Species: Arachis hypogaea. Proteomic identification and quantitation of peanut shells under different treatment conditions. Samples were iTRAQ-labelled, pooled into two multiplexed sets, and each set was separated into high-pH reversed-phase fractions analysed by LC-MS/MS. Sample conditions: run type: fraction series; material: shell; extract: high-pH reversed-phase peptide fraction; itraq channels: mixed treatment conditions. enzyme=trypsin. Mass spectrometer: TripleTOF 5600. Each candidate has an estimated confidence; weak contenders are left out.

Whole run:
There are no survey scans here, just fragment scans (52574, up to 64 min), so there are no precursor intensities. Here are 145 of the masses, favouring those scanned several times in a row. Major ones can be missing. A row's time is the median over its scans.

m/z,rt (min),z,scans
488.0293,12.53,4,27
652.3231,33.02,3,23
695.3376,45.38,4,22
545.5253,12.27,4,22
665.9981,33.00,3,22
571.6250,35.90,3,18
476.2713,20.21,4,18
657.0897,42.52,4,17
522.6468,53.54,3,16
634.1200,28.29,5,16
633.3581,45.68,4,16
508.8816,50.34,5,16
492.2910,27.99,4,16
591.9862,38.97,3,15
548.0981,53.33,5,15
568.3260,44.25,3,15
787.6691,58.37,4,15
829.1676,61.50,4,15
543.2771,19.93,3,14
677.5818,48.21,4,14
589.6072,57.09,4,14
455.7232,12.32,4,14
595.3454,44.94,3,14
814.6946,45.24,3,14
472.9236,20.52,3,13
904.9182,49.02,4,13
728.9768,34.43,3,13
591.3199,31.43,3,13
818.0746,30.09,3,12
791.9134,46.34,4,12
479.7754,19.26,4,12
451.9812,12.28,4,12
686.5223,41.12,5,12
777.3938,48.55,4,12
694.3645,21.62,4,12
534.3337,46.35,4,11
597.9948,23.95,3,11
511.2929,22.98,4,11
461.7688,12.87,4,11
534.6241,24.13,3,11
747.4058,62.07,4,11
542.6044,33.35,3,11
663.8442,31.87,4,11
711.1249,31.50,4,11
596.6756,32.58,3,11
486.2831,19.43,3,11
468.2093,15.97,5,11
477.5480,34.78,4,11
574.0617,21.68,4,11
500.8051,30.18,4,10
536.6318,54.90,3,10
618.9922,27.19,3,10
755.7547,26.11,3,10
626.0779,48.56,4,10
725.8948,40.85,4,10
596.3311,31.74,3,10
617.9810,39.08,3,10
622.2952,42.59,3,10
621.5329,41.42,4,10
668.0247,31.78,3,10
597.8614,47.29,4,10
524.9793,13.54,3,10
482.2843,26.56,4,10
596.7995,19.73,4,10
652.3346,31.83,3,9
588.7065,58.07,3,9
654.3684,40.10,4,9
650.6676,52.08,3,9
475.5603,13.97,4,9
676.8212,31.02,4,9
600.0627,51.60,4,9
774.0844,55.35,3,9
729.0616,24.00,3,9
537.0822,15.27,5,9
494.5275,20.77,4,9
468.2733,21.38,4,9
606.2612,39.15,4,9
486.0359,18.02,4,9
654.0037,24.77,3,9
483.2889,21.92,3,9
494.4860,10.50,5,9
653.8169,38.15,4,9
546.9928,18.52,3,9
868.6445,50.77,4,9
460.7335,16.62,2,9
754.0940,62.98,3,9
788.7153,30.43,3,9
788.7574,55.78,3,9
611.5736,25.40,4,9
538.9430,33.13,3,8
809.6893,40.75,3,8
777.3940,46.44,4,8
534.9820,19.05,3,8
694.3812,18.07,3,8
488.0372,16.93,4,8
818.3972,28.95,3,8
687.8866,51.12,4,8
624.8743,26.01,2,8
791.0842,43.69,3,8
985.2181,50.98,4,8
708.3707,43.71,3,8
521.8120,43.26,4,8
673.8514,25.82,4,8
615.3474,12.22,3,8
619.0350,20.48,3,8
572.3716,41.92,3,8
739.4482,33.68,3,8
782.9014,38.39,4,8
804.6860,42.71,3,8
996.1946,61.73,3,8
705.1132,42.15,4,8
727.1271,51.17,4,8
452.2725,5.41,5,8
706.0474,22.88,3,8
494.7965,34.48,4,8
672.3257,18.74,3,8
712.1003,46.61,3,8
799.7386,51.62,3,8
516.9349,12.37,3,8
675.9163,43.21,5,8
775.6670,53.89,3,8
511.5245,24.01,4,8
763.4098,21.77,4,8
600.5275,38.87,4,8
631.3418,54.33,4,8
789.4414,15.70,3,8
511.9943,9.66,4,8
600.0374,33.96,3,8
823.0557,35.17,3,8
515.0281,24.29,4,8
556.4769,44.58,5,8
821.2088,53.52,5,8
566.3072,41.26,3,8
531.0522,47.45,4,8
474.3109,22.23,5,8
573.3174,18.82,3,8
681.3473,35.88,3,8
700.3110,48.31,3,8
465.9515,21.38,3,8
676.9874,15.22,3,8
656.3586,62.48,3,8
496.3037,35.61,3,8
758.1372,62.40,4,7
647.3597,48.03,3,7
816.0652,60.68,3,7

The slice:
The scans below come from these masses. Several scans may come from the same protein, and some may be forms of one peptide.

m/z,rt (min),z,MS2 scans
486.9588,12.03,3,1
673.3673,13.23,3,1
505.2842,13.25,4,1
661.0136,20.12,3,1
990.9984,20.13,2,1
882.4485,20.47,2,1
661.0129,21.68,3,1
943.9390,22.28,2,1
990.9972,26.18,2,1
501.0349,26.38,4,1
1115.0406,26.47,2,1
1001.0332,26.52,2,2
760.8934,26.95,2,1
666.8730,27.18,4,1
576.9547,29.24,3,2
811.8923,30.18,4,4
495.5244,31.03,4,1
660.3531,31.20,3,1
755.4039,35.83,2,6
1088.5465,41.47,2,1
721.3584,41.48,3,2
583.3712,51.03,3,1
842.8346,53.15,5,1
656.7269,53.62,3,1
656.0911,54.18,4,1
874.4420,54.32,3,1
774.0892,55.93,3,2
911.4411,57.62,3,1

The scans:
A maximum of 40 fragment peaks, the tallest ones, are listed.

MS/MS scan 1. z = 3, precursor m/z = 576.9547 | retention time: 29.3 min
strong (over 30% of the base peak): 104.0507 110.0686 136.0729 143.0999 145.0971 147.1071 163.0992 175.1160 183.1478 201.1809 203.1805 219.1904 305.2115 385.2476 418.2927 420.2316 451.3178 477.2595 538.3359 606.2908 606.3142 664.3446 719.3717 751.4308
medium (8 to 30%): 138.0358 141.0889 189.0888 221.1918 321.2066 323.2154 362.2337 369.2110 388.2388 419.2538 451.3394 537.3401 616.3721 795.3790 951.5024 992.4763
Peptide call: (itraq8)-GDEINTMFENVR, very strong
From: NAB domain-containing protein (Ahy_A03g012801, A0A445DUA0)
Explained peaks: {"477.26": "b2", "606.31": "b3", "175.12": "y1", "664.34": "y5", "305.21": "intact tag", "104.05": "immonium M", "362.23": "b1", "795.38": "y6", "992.48": "y8-18"}

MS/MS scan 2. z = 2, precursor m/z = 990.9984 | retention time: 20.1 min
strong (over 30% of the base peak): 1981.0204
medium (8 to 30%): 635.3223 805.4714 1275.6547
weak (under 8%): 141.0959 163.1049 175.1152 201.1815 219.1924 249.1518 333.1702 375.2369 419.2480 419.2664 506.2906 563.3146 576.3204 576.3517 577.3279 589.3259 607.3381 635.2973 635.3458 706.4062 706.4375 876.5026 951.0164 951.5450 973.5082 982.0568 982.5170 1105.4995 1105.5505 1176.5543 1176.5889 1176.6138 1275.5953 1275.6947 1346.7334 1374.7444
Peptide call: (itraq8)-NSTVVAGGGAIDMEISR, very strong
From: T-complex protein 1 subunit eta (Ahy_B07g088363, A0A444YEC9)
Explained peaks: {"805.47": "b5", "1275.65": "y13", "635.32": "y5", "1176.55": "y12", "607.34": "b3", "876.50": "b6", "706.41": "b4", "419.25": "b1", "589.33": "b3-18", "982.52": "precursor-17^2+", "1346.73": "b12", "506.29": "b2", "1105.55": "y11", "375.24": "y3", "973.51": "b8-17"}

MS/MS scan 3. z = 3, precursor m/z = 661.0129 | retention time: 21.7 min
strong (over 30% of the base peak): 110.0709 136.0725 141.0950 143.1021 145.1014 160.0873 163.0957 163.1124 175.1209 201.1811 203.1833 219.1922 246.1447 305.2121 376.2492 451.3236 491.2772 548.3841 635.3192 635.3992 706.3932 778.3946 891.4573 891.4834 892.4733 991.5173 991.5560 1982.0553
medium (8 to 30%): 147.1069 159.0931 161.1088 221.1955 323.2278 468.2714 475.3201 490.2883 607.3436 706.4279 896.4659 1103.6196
The same neutral mass as scan 2, in a different charge state, but 2 min later. Recurring here: scan 2's b3, b4 and y5.
Peptide call: (itraq8)-NSTVVAGGGAIDMEISR, moderate
From: T-complex protein 1 subunit eta (Ahy_B07g088363, A0A444YEC9), if the peptide is right
Explained peaks: {"175.12": "y1", "305.21": "intact tag", "706.39": "b4", "635.32": "y5", "607.34": "b3"}

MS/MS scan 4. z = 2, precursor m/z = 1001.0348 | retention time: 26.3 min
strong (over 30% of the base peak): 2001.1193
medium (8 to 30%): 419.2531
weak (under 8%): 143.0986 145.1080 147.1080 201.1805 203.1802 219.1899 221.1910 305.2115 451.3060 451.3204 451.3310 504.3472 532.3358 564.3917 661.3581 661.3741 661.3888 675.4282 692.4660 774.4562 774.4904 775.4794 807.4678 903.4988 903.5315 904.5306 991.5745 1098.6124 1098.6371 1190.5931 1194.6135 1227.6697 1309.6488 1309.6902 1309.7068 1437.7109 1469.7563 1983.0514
Peptide call: (itraq8)-NIELEGSFDQIK(itraq8), very strong
From: Zinc finger CCCH domain-containing protein (Ahy_B09g099446, A0A444XUN6)
Explained peaks: {"419.25": "b1", "661.39": "b3", "532.34": "b2", "504.35": "a2", "451.32": "y1", "1309.65": "b9", "774.46": "b4", "692.47": "y3", "305.21": "intact tag", "903.50": "b5", "1437.71": "b10", "564.39": "y2", "1469.76": "y10", "1227.67": "y8", "675.43": "y3-17", "807.47": "y4", "1098.61": "y7", "1194.61": "b8"}

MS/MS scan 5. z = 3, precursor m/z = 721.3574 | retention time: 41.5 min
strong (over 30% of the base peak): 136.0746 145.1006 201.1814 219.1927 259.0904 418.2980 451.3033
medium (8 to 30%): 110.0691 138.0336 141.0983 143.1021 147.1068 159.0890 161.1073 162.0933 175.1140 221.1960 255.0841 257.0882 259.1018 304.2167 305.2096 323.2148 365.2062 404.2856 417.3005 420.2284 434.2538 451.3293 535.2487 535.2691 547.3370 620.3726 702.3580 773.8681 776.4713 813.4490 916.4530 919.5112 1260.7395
Peptide call: unidentified

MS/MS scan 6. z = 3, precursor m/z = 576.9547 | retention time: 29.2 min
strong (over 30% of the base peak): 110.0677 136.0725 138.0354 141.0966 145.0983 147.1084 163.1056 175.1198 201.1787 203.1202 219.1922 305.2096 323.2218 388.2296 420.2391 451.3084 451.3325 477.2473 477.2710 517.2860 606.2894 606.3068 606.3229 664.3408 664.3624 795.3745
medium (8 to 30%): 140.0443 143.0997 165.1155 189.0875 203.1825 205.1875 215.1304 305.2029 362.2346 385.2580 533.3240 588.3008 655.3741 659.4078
The same precursor as scan 1 and at about the same time. The peaks in common include that scan's b1, b3, y1, y5 and y6.
Peptide call: (itraq8)-GDEINTMFENVR, very strong
From: NAB domain-containing protein (Ahy_A03g012801, A0A445DUA0)
Explained peaks: {"175.12": "y1", "606.31": "b3", "664.34": "y5", "795.37": "y6", "388.23": "y3", "362.23": "b1", "588.30": "b3-18"}

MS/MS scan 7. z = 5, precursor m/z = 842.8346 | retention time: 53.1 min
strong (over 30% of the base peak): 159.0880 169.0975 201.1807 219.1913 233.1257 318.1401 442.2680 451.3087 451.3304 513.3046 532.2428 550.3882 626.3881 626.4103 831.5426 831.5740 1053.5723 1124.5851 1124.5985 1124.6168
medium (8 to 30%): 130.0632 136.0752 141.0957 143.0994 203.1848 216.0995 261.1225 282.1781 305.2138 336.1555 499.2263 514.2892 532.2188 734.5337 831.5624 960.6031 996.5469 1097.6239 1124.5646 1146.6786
Peptide call: (itraq8)-HALPSGEGAPYGVDISTGGIANSFTNFVWEPAIVK(itraq8), strong
From: T-complex protein 1 subunit eta (Ahy_B07g088363, A0A444YEC9)
Explained peaks: {"626.39": "b3", "513.30": "b2", "532.24": "int. PYGVD", "442.27": "b1", "550.39": "y2", "1053.57": "b8", "1124.60": "b9", "216.10": "int. TGG", "1146.68": "y7", "305.21": "intact tag", "960.60": "y6", "136.08": "immonium Y", "831.56": "y5", "996.55": "b7", "336.16": "int. SFT"}

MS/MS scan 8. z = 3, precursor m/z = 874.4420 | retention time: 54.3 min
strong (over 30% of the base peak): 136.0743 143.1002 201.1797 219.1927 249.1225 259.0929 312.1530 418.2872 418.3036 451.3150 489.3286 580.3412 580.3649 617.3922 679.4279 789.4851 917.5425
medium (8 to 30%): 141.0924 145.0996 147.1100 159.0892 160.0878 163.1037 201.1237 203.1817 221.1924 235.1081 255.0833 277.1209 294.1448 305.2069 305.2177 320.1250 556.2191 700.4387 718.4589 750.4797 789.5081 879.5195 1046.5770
Peptide call: (itraq8)-LAQTAQETFGDFEEAVEK(itraq8), very strong
From: Exocyst subunit Exo70 family protein (Ahy_B09g098469, A0A444XRB4)
Explained peaks: {"451.32": "y1", "617.39": "b3", "580.36": "y2", "489.33": "b2", "679.43": "y3", "418.30": "b1", "917.54": "b6", "789.49": "b5", "1046.58": "b7", "320.13": "int. FGD", "718.46": "b4", "700.44": "b4-18", "879.52": "y5", "750.48": "y4"}

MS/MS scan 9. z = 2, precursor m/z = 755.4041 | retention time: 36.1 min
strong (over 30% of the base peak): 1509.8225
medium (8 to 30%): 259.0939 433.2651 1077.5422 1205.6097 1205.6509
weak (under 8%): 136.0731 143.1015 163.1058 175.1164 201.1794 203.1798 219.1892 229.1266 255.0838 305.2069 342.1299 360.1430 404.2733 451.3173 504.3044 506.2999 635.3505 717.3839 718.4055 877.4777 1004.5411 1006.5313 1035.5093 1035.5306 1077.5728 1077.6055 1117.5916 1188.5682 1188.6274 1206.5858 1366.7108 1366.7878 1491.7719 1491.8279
Peptide call: (itraq8)-QAELEEIFAR, very strong
From: 65-kDa microtubule-associated protein (Ahy_B07g088720, A0A444YF82)
Explained peaks: {"433.27": "b1", "175.12": "y1", "1006.53": "y8", "1077.57": "y9", "635.35": "y5", "877.48": "y7", "504.30": "b2", "506.30": "y4", "229.13": "y2-17", "1117.59": "b7"}

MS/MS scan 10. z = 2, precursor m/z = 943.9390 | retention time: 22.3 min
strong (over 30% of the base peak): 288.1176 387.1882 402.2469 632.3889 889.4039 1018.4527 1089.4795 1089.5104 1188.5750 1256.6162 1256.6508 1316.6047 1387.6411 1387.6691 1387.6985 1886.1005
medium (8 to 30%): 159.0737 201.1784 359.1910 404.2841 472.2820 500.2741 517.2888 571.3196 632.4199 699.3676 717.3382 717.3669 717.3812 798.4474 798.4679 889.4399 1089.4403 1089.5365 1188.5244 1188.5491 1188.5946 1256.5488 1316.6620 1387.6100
Peptide call: TGEVIAQVAEGDAEDINR, very strong
From: aldehyde dehydrogenase (NAD(+)) (Ahy_B01g054897, A0A445AUI1)
Explained peaks: {"1089.48": "y10", "288.12": "b3", "387.19": "b4", "889.40": "y8", "1387.64": "y13", "1316.60": "y12", "1018.45": "y9", "402.25": "y3", "1188.55": "y11", "717.37": "y6", "699.37": "b7", "359.19": "a4", "159.07": "b2", "798.45": "b8", "500.27": "b5", "571.32": "b6"}

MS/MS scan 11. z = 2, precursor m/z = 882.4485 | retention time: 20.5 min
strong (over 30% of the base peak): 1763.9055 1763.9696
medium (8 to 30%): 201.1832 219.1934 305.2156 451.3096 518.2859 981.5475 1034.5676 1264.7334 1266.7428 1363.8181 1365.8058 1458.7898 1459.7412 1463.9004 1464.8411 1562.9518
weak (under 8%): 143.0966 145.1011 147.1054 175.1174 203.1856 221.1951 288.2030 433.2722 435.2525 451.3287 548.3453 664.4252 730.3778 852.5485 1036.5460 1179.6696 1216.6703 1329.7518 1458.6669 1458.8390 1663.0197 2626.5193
Peptide call: (itraq8)-QSQWTVPDTELR, strong
From: Exocyst subunit Exo70 family protein (Ahy_B09g098469, A0A444XRB4)
Explained peaks: {"305.22": "intact tag", "1034.57": "b6", "518.29": "y4", "433.27": "b1", "288.20": "y2", "730.38": "y6", "175.12": "y1"}

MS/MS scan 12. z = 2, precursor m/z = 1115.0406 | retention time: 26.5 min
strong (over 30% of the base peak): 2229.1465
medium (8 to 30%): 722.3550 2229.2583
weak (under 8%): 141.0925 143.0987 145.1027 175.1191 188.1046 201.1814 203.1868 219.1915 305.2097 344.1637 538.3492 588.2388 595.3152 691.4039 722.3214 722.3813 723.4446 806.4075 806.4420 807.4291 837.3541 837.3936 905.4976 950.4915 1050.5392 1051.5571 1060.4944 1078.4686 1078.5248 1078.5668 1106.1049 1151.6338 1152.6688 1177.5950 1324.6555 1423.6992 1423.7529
Peptide call: (ac)-SK(itraq8)EDVFVGAIDQGTSSSR, very strong
From: glycerol kinase (Ahy_B09g095669, A0A444XFP2)
Explained peaks: {"2229.15": "precursor", "722.36": "y7", "1078.52": "y11", "1324.66": "y13", "1177.60": "y12", "1050.54": "y17^2+", "905.50": "b5", "806.41": "b4", "691.40": "b3", "1423.70": "y14", "175.12": "y1", "1151.63": "b7", "837.35": "y8", "1060.49": "y11-18"}

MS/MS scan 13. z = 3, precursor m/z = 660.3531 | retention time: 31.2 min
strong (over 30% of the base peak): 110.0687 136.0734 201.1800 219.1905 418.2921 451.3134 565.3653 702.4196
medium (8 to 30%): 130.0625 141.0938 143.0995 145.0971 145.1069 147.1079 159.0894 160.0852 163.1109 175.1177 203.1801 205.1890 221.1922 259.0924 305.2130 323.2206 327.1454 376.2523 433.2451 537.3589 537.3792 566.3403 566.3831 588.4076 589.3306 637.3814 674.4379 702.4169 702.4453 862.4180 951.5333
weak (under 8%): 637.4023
Peptide call: (itraq8)-LFHYYAGWADK(itraq8), very strong
From: aldehyde dehydrogenase (NAD(+)) (Ahy_B01g054897, A0A445AUI1)
Explained peaks: {"565.37": "b2", "418.29": "b1", "110.07": "immonium H", "136.07": "immonium Y", "451.31": "y1", "702.42": "b3", "159.09": "immonium W", "305.21": "intact tag", "433.25": "b4^2+", "566.34": "y2", "637.38": "y3", "674.44": "a3", "951.53": "y6", "537.38": "a2"}

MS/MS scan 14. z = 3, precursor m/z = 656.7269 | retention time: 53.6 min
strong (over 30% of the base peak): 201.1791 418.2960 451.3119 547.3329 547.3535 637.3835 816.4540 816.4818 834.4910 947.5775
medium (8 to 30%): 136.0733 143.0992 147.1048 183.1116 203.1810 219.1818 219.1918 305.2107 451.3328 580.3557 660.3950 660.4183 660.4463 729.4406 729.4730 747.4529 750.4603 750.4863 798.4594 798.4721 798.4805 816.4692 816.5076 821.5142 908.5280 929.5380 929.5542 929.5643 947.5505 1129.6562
Peptide call: (itraq8)-LELSSLLSALGEK(itraq8), very strong
From: 65-kDa microtubule-associated protein (Ahy_B07g088720, A0A444YF82)
Explained peaks: {"637.38": "y3", "547.33": "b2", "418.30": "b1", "816.48": "b5-18", "834.49": "b5", "451.31": "y1", "947.58": "b6", "729.44": "b4-18", "660.42": "b3", "305.21": "intact tag", "750.46": "y4", "747.45": "b4", "929.56": "b6-18", "1129.66": "b8-18", "908.53": "y6", "580.36": "y2", "821.51": "y5"}

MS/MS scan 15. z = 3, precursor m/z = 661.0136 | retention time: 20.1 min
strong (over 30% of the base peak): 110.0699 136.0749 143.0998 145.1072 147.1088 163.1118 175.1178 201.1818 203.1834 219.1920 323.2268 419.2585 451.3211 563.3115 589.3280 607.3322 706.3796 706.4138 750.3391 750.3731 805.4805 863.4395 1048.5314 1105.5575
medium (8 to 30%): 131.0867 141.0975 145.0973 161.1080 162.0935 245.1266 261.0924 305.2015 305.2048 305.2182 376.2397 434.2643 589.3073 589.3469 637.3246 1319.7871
The same neutral mass as scan 2, in a different charge state and at about the same time. Recurring here: scan 2's b1, b3, b4, b5 and y11.
Peptide call: (itraq8)-NSTVVAGGGAIDMEISR, strong
From: T-complex protein 1 subunit eta (Ahy_B07g088363, A0A444YEC9)
Explained peaks: {"706.41": "b4", "750.34": "y6", "419.26": "b1", "1105.56": "y11", "589.33": "b3-18", "805.48": "b5", "607.33": "b3", "863.44": "y7", "1048.53": "y10", "175.12": "y1", "245.13": "y2-17"}

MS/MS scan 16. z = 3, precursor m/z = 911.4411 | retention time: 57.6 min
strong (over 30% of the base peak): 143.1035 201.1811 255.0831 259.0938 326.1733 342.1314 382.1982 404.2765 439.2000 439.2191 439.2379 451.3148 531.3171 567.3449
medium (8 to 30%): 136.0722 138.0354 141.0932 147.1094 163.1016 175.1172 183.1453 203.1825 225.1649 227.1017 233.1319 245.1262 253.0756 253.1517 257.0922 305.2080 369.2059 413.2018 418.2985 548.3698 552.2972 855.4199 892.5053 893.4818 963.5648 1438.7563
Peptide call: no reliable match

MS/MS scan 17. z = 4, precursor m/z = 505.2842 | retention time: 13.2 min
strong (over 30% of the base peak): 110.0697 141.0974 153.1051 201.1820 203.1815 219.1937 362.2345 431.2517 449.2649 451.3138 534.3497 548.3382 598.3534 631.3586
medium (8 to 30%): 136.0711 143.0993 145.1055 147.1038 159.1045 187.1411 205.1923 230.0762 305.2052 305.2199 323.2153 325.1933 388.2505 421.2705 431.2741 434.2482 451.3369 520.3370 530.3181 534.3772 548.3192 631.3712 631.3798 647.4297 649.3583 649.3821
Peptide call: (itraq8)-GSVTISNDGATIM(ox)K(itraq8), strong
From: T-complex protein 1 subunit eta (Ahy_B07g088363, A0A444YEC9)
Explained peaks: {"449.26": "b2", "451.31": "y1", "362.23": "b1", "598.35": "y2", "548.34": "b3", "431.25": "b2-18", "649.38": "b4", "421.27": "a2", "530.32": "b3-18", "520.34": "a3", "631.37": "b4-18"}

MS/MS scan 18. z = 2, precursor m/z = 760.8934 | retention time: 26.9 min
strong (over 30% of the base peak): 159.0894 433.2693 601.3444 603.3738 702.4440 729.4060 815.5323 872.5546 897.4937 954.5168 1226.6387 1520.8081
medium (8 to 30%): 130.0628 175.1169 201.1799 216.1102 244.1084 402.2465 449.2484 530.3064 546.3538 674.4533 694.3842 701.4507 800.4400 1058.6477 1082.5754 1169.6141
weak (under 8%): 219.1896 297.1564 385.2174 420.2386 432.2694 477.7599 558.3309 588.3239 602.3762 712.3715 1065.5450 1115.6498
Peptide call: (itraq8)-DLLGDDWVQR, moderate
From: Exocyst subunit Exo70 family protein (Ahy_B09g098469, A0A444XRB4), if the peptide is right
Explained peaks: {"1520.81": "precursor", "159.09": "immonium W", "800.44": "b5-18", "175.12": "y1", "402.25": "y3", "420.24": "b1", "588.32": "y4", "385.22": "y3-17"}

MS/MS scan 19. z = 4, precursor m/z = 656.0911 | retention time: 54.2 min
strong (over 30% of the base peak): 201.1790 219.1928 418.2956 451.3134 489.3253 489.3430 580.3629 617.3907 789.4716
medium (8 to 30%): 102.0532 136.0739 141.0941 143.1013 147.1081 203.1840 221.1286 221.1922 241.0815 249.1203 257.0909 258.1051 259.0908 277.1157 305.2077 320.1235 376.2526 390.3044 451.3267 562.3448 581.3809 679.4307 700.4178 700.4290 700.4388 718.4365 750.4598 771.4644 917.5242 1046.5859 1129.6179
The same neutral mass as scan 8, in a different charge state and at about the same time. Recurring here: scan 8's b2, b3, b5, b6, b7, y1, y2 and y3.
Peptide call: (itraq8)-LAQTAQETFGDFEEAVEK(itraq8), very strong
From: Exocyst subunit Exo70 family protein (Ahy_B09g098469, A0A444XRB4)
Explained peaks: {"580.36": "y2", "418.30": "b1", "451.31": "y1", "617.39": "b3", "489.33": "b2", "789.47": "b5", "718.44": "b4", "679.43": "y3", "562.34": "y2-18", "700.43": "b4-18", "241.08": "int. EE-18", "750.46": "y4", "259.09": "int. EE", "249.12": "int. TF", "1046.59": "b7", "771.46": "b5-18", "1129.62": "b8-18", "917.52": "b6", "277.12": "int. FE", "320.12": "int. FGD", "102.05": "immonium E", "221.13": "int. TF-28", "258.11": "int. QE", "390.30": "a1"}

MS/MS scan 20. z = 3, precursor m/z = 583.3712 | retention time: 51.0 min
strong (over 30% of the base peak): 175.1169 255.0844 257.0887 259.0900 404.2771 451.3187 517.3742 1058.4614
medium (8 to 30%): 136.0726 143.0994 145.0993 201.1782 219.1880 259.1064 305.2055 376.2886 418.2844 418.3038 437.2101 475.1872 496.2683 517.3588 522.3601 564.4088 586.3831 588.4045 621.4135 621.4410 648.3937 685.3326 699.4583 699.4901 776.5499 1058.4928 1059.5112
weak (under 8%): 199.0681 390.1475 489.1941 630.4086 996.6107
Peptide call: (itraq8)-IPALVDTLVAK(itraq8), very strong
From: 65-kDa microtubule-associated protein (Ahy_B07g088720, A0A444YF82)
Explained peaks: {"451.32": "y1", "418.30": "b1", "522.36": "y2", "586.38": "b3", "418.28": "y5^2+", "621.41": "y3", "699.46": "b4", "996.61": "b7-18"}

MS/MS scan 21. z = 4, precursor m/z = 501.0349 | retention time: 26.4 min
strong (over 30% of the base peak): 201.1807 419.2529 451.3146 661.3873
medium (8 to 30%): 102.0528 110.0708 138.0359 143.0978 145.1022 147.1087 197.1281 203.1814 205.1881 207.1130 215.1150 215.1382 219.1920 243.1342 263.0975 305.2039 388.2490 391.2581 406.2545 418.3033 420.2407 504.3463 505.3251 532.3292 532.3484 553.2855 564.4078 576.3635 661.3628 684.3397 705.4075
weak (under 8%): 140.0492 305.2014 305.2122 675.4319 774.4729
Same neutral mass as scan 4, at another charge and at about the same time. The peaks in common include scan 4's b1, b2, b3, b4 and y1.
Peptide call: (itraq8)-NIELEGSFDQIK(itraq8), very strong
From: Zinc finger CCCH domain-containing protein (Ahy_B09g099446, A0A444XUN6)
Explained peaks: {"419.25": "b1", "451.31": "y1", "661.39": "b3", "532.35": "b2", "504.35": "a2", "564.41": "y2", "391.26": "a1", "774.47": "b4", "675.43": "y3-17"}

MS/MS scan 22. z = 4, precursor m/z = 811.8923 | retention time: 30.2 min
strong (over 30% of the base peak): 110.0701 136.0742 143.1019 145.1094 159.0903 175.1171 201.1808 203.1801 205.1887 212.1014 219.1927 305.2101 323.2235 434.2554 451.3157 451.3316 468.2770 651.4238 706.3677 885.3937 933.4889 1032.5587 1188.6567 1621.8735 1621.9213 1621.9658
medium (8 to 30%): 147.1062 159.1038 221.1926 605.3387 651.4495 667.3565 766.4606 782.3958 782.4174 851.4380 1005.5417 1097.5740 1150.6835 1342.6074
Peptide call: unassigned

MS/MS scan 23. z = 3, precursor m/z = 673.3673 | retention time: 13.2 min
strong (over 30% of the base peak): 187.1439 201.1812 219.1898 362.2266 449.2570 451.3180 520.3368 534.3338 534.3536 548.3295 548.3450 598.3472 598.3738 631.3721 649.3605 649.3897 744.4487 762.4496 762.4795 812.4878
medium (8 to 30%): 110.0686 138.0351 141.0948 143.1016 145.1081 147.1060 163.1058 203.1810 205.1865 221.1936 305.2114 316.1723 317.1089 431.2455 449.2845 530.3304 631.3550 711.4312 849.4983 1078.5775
Same neutral mass as scan 17, in a different charge state and at about the same time. The peaks in common include that scan's b3, b4, y1 and y2.
Peptide call: (itraq8)-GSVTISNDGATIM(ox)K(itraq8), very strong
From: T-complex protein 1 subunit eta (Ahy_B07g088363, A0A444YEC9)
Explained peaks: {"598.35": "y2", "548.33": "b3", "451.32": "y1", "649.39": "b4", "631.37": "b4-18", "534.35": "y2-64", "762.48": "b5", "744.45": "b5-18", "520.34": "a3", "812.49": "y4", "711.43": "y3", "305.21": "intact tag", "317.11": "int. SND", "530.33": "b3-18", "849.50": "b6", "1078.58": "b8"}

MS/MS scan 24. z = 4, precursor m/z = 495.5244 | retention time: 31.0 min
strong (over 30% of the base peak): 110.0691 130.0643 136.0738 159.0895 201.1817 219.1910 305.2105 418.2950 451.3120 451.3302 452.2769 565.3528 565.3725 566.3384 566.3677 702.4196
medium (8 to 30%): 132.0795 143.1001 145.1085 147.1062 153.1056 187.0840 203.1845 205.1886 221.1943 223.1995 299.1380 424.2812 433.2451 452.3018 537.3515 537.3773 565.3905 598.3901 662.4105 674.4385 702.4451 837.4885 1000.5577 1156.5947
The same neutral mass as scan 13, in a different charge state and at about the same time. Recurring here: scan 13's b1, b2, b3, b4^2+, y1 and y2.
Peptide call: (itraq8)-LFHYYAGWADK(itraq8), very strong
From: aldehyde dehydrogenase (NAD(+)) (Ahy_B01g054897, A0A445AUI1)
Explained peaks: {"702.42": "b3", "159.09": "immonium W", "110.07": "immonium H", "418.30": "b1", "136.07": "immonium Y", "451.31": "y1", "305.21": "intact tag", "566.34": "y2", "565.37": "b2", "433.25": "b4^2+", "537.38": "a2", "1156.59": "b7", "674.44": "a3"}

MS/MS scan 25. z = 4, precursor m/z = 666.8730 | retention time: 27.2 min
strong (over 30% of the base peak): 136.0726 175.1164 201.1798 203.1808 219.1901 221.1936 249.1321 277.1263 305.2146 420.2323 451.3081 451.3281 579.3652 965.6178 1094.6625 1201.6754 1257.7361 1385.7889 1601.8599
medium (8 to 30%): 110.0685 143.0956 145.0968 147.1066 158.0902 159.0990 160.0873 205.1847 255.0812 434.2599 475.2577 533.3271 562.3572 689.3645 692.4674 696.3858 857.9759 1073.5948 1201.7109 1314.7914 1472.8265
Peptide call: (itraq8)-K(itraq8)LDEYQSELQELQK(itraq8) isolated at M+1, strong; or (itraq8)-K(itraq8)LDEYQSELQ(deam)ELQK(itraq8), very weak
The extra dalton could be deamidation or an isotope peak.
From: 65-kDa microtubule-associated protein (Ahy_B07g088720, A0A444YF82)
Explained peaks, assuming the first: {"1601.86": "b8", "965.62": "b3", "1385.79": "b6", "305.21": "intact tag", "1094.66": "b4", "579.37": "y2", "1257.74": "b5", "1472.83": "b7", "692.47": "y3", "857.98": "b9^2+", "562.36": "y2-17"}

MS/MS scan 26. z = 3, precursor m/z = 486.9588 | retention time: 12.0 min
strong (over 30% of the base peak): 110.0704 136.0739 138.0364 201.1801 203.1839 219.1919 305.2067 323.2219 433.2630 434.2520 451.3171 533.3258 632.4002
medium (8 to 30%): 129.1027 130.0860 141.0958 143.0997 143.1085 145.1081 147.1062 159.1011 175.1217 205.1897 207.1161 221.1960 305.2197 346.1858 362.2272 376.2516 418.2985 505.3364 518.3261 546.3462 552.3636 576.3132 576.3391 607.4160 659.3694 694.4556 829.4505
Peptide call: (itraq8)-EAAMSLTK(itraq8), weak
From: Exocyst subunit Exo70 family protein (Ahy_B09g098469, A0A444XRB4), if the peptide is right
Explained peaks: {"434.25": "b1", "451.32": "y1", "433.26": "y5-18^2+", "576.34": "b3", "552.36": "y2"}

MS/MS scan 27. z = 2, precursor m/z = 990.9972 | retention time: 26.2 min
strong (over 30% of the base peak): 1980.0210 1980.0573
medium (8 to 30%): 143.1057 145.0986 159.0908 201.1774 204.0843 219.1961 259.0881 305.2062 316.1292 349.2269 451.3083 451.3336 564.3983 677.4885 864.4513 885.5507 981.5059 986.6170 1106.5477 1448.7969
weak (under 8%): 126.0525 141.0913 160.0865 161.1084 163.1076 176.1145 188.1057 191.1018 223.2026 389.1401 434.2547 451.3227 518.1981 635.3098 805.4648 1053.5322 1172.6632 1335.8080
Peptide call: (itraq8)-NSTVVAGGGAIDMEISR, weak
From: T-complex protein 1 subunit eta (Ahy_B07g088363, A0A444YEC9), if the peptide is right
Explained peaks: {"635.31": "y5", "805.46": "b5"}

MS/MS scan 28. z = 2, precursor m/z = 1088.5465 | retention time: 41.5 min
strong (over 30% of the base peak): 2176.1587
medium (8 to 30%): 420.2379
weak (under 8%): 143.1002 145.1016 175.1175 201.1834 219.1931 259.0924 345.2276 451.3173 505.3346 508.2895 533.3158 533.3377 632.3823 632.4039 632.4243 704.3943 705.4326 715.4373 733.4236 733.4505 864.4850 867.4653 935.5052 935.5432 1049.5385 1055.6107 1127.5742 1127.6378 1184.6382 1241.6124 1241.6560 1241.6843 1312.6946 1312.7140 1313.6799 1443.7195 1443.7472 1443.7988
Peptide call: (itraq8)-DLVTMAGGPYYPVYLGR, very strong
From: Peroxidase (Ahy_B06g085187, A0A444YTT6)
Explained peaks: {"420.24": "b1", "533.32": "b2", "632.38": "b3", "508.29": "y4", "935.51": "b6", "704.39": "y6", "1241.61": "y11", "1312.69": "y12", "505.33": "a2", "864.49": "b5", "1049.54": "b8", "1443.72": "y13", "175.12": "y1", "733.45": "b4", "867.47": "y7", "1127.57": "y9", "715.44": "b4-18", "345.23": "y3"}

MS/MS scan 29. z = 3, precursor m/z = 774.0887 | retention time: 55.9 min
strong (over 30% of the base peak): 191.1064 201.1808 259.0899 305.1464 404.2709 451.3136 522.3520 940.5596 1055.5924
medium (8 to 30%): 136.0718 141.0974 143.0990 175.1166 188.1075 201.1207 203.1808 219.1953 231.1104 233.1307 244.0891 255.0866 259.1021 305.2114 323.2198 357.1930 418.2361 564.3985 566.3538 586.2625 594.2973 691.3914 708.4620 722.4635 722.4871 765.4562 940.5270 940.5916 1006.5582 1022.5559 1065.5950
Peptide call: (itraq8)-NAGEFVTLSDFLSLAK(itraq8), weak
From: glycerophosphodiester phosphodiesterase (Ahy_A03g014707, A0A445DYK5), if the peptide is right
Explained peaks: {"451.31": "y1", "522.35": "y2", "722.46": "y4", "305.21": "intact tag", "691.39": "y10-17^2+"}

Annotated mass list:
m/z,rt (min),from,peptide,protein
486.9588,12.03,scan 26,(itraq8)-EAAMSLTK(itraq8) (only a guess),"Exocyst subunit Exo70 family protein (A0A444XRB4), if the peptide is right"
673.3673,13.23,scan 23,(itraq8)-GSVTISNDGATIM(ox)K(itraq8),T-complex protein 1 subunit eta (A0A444YEC9)
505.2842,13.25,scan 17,(itraq8)-GSVTISNDGATIM(ox)K(itraq8),T-complex protein 1 subunit eta (A0A444YEC9)
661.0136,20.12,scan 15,(itraq8)-NSTVVAGGGAIDMEISR,T-complex protein 1 subunit eta (A0A444YEC9)
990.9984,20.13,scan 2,(itraq8)-NSTVVAGGGAIDMEISR,T-complex protein 1 subunit eta (A0A444YEC9)
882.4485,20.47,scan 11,(itraq8)-QSQWTVPDTELR,Exocyst subunit Exo70 family protein (A0A444XRB4)
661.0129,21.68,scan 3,(itraq8)-NSTVVAGGGAIDMEISR (uncertain),"T-complex protein 1 subunit eta (A0A444YEC9), if the peptide is right"
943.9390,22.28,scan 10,TGEVIAQVAEGDAEDINR,aldehyde dehydrogenase (NAD(+)) (A0A445AUI1)
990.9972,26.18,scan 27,(itraq8)-NSTVVAGGGAIDMEISR (uncertain),"T-complex protein 1 subunit eta (A0A444YEC9), if the peptide is right"
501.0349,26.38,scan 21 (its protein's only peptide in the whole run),(itraq8)-NIELEGSFDQIK(itraq8),Zinc finger CCCH domain-containing protein (A0A444XUN6) (rests on one peptide)
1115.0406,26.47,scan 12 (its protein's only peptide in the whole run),(ac)-SK(itraq8)EDVFVGAIDQGTSSSR,glycerol kinase (A0A444XFP2) (rests on one peptide)
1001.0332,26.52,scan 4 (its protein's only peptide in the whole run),(itraq8)-NIELEGSFDQIK(itraq8),Zinc finger CCCH domain-containing protein (A0A444XUN6) (rests on one peptide)
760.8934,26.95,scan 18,(itraq8)-DLLGDDWVQR (uncertain),"Exocyst subunit Exo70 family protein (A0A444XRB4), if the peptide is right"
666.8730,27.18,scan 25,(itraq8)-K(itraq8)LDEYQSELQELQK(itraq8) isolated at M+1,65-kDa microtubule-associated protein (A0A444YF82)
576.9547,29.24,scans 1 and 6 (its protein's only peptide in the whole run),(itraq8)-GDEINTMFENVR,NAB domain-containing protein (A0A445DUA0) (rests on one peptide)
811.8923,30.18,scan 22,unknown,-
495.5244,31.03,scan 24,(itraq8)-LFHYYAGWADK(itraq8),aldehyde dehydrogenase (NAD(+)) (A0A445AUI1)
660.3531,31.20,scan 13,(itraq8)-LFHYYAGWADK(itraq8),aldehyde dehydrogenase (NAD(+)) (A0A445AUI1)
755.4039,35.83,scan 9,(itraq8)-QAELEEIFAR,65-kDa microtubule-associated protein (A0A444YF82)
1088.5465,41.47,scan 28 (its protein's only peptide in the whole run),(itraq8)-DLVTMAGGPYYPVYLGR,Peroxidase (A0A444YTT6) (rests on one peptide)
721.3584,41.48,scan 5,unknown,-
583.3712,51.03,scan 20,(itraq8)-IPALVDTLVAK(itraq8),65-kDa microtubule-associated protein (A0A444YF82)
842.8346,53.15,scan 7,(itraq8)-HALPSGEGAPYGVDISTGGIANSFTNFVWEPAIVK(itraq8),T-complex protein 1 subunit eta (A0A444YEC9)
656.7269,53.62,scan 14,(itraq8)-LELSSLLSALGEK(itraq8),65-kDa microtubule-associated protein (A0A444YF82)
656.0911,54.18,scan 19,(itraq8)-LAQTAQETFGDFEEAVEK(itraq8),Exocyst subunit Exo70 family protein (A0A444XRB4)
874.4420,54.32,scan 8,(itraq8)-LAQTAQETFGDFEEAVEK(itraq8),Exocyst subunit Exo70 family protein (A0A444XRB4)
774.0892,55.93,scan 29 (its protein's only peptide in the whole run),(itraq8)-NAGEFVTLSDFLSLAK(itraq8) (only a guess),"glycerophosphodiester phosphodiesterase (A0A445DYK5), if the peptide is right (rests on one peptide)"
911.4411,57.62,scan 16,unknown,-

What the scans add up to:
- Scans 2, 7, 15, 17 and 23: 3 peptides of T-complex protein 1 subunit eta (Ahy_B07g088363, A0A444YEC9). These scans cover residues 57-70, 427-443 and 493-527 of its 585 residues. Scans 3 and 27 may belong here too.
- Scans 8, 11 and 19: 2 peptides of Exocyst subunit Exo70 family protein (Ahy_B09g098469, A0A444XRB4). These scans cover residues 384-401 and 583-594 of its 655 residues. Scans 18 and 26 may belong here too.
- Scans 9, 14, 20 and 25: 4 peptides of 65-kDa microtubule-associated protein (Ahy_B07g088720, A0A444YF82). These scans cover residues 75-87, 161-174, 324-333 and 432-442 of its 582 residues.
- Scans 10, 13 and 24: 2 peptides of aldehyde dehydrogenase (NAD(+)) (Ahy_B01g054897, A0A445AUI1). These scans cover residues 84-101 and 167-177 of its 540 residues.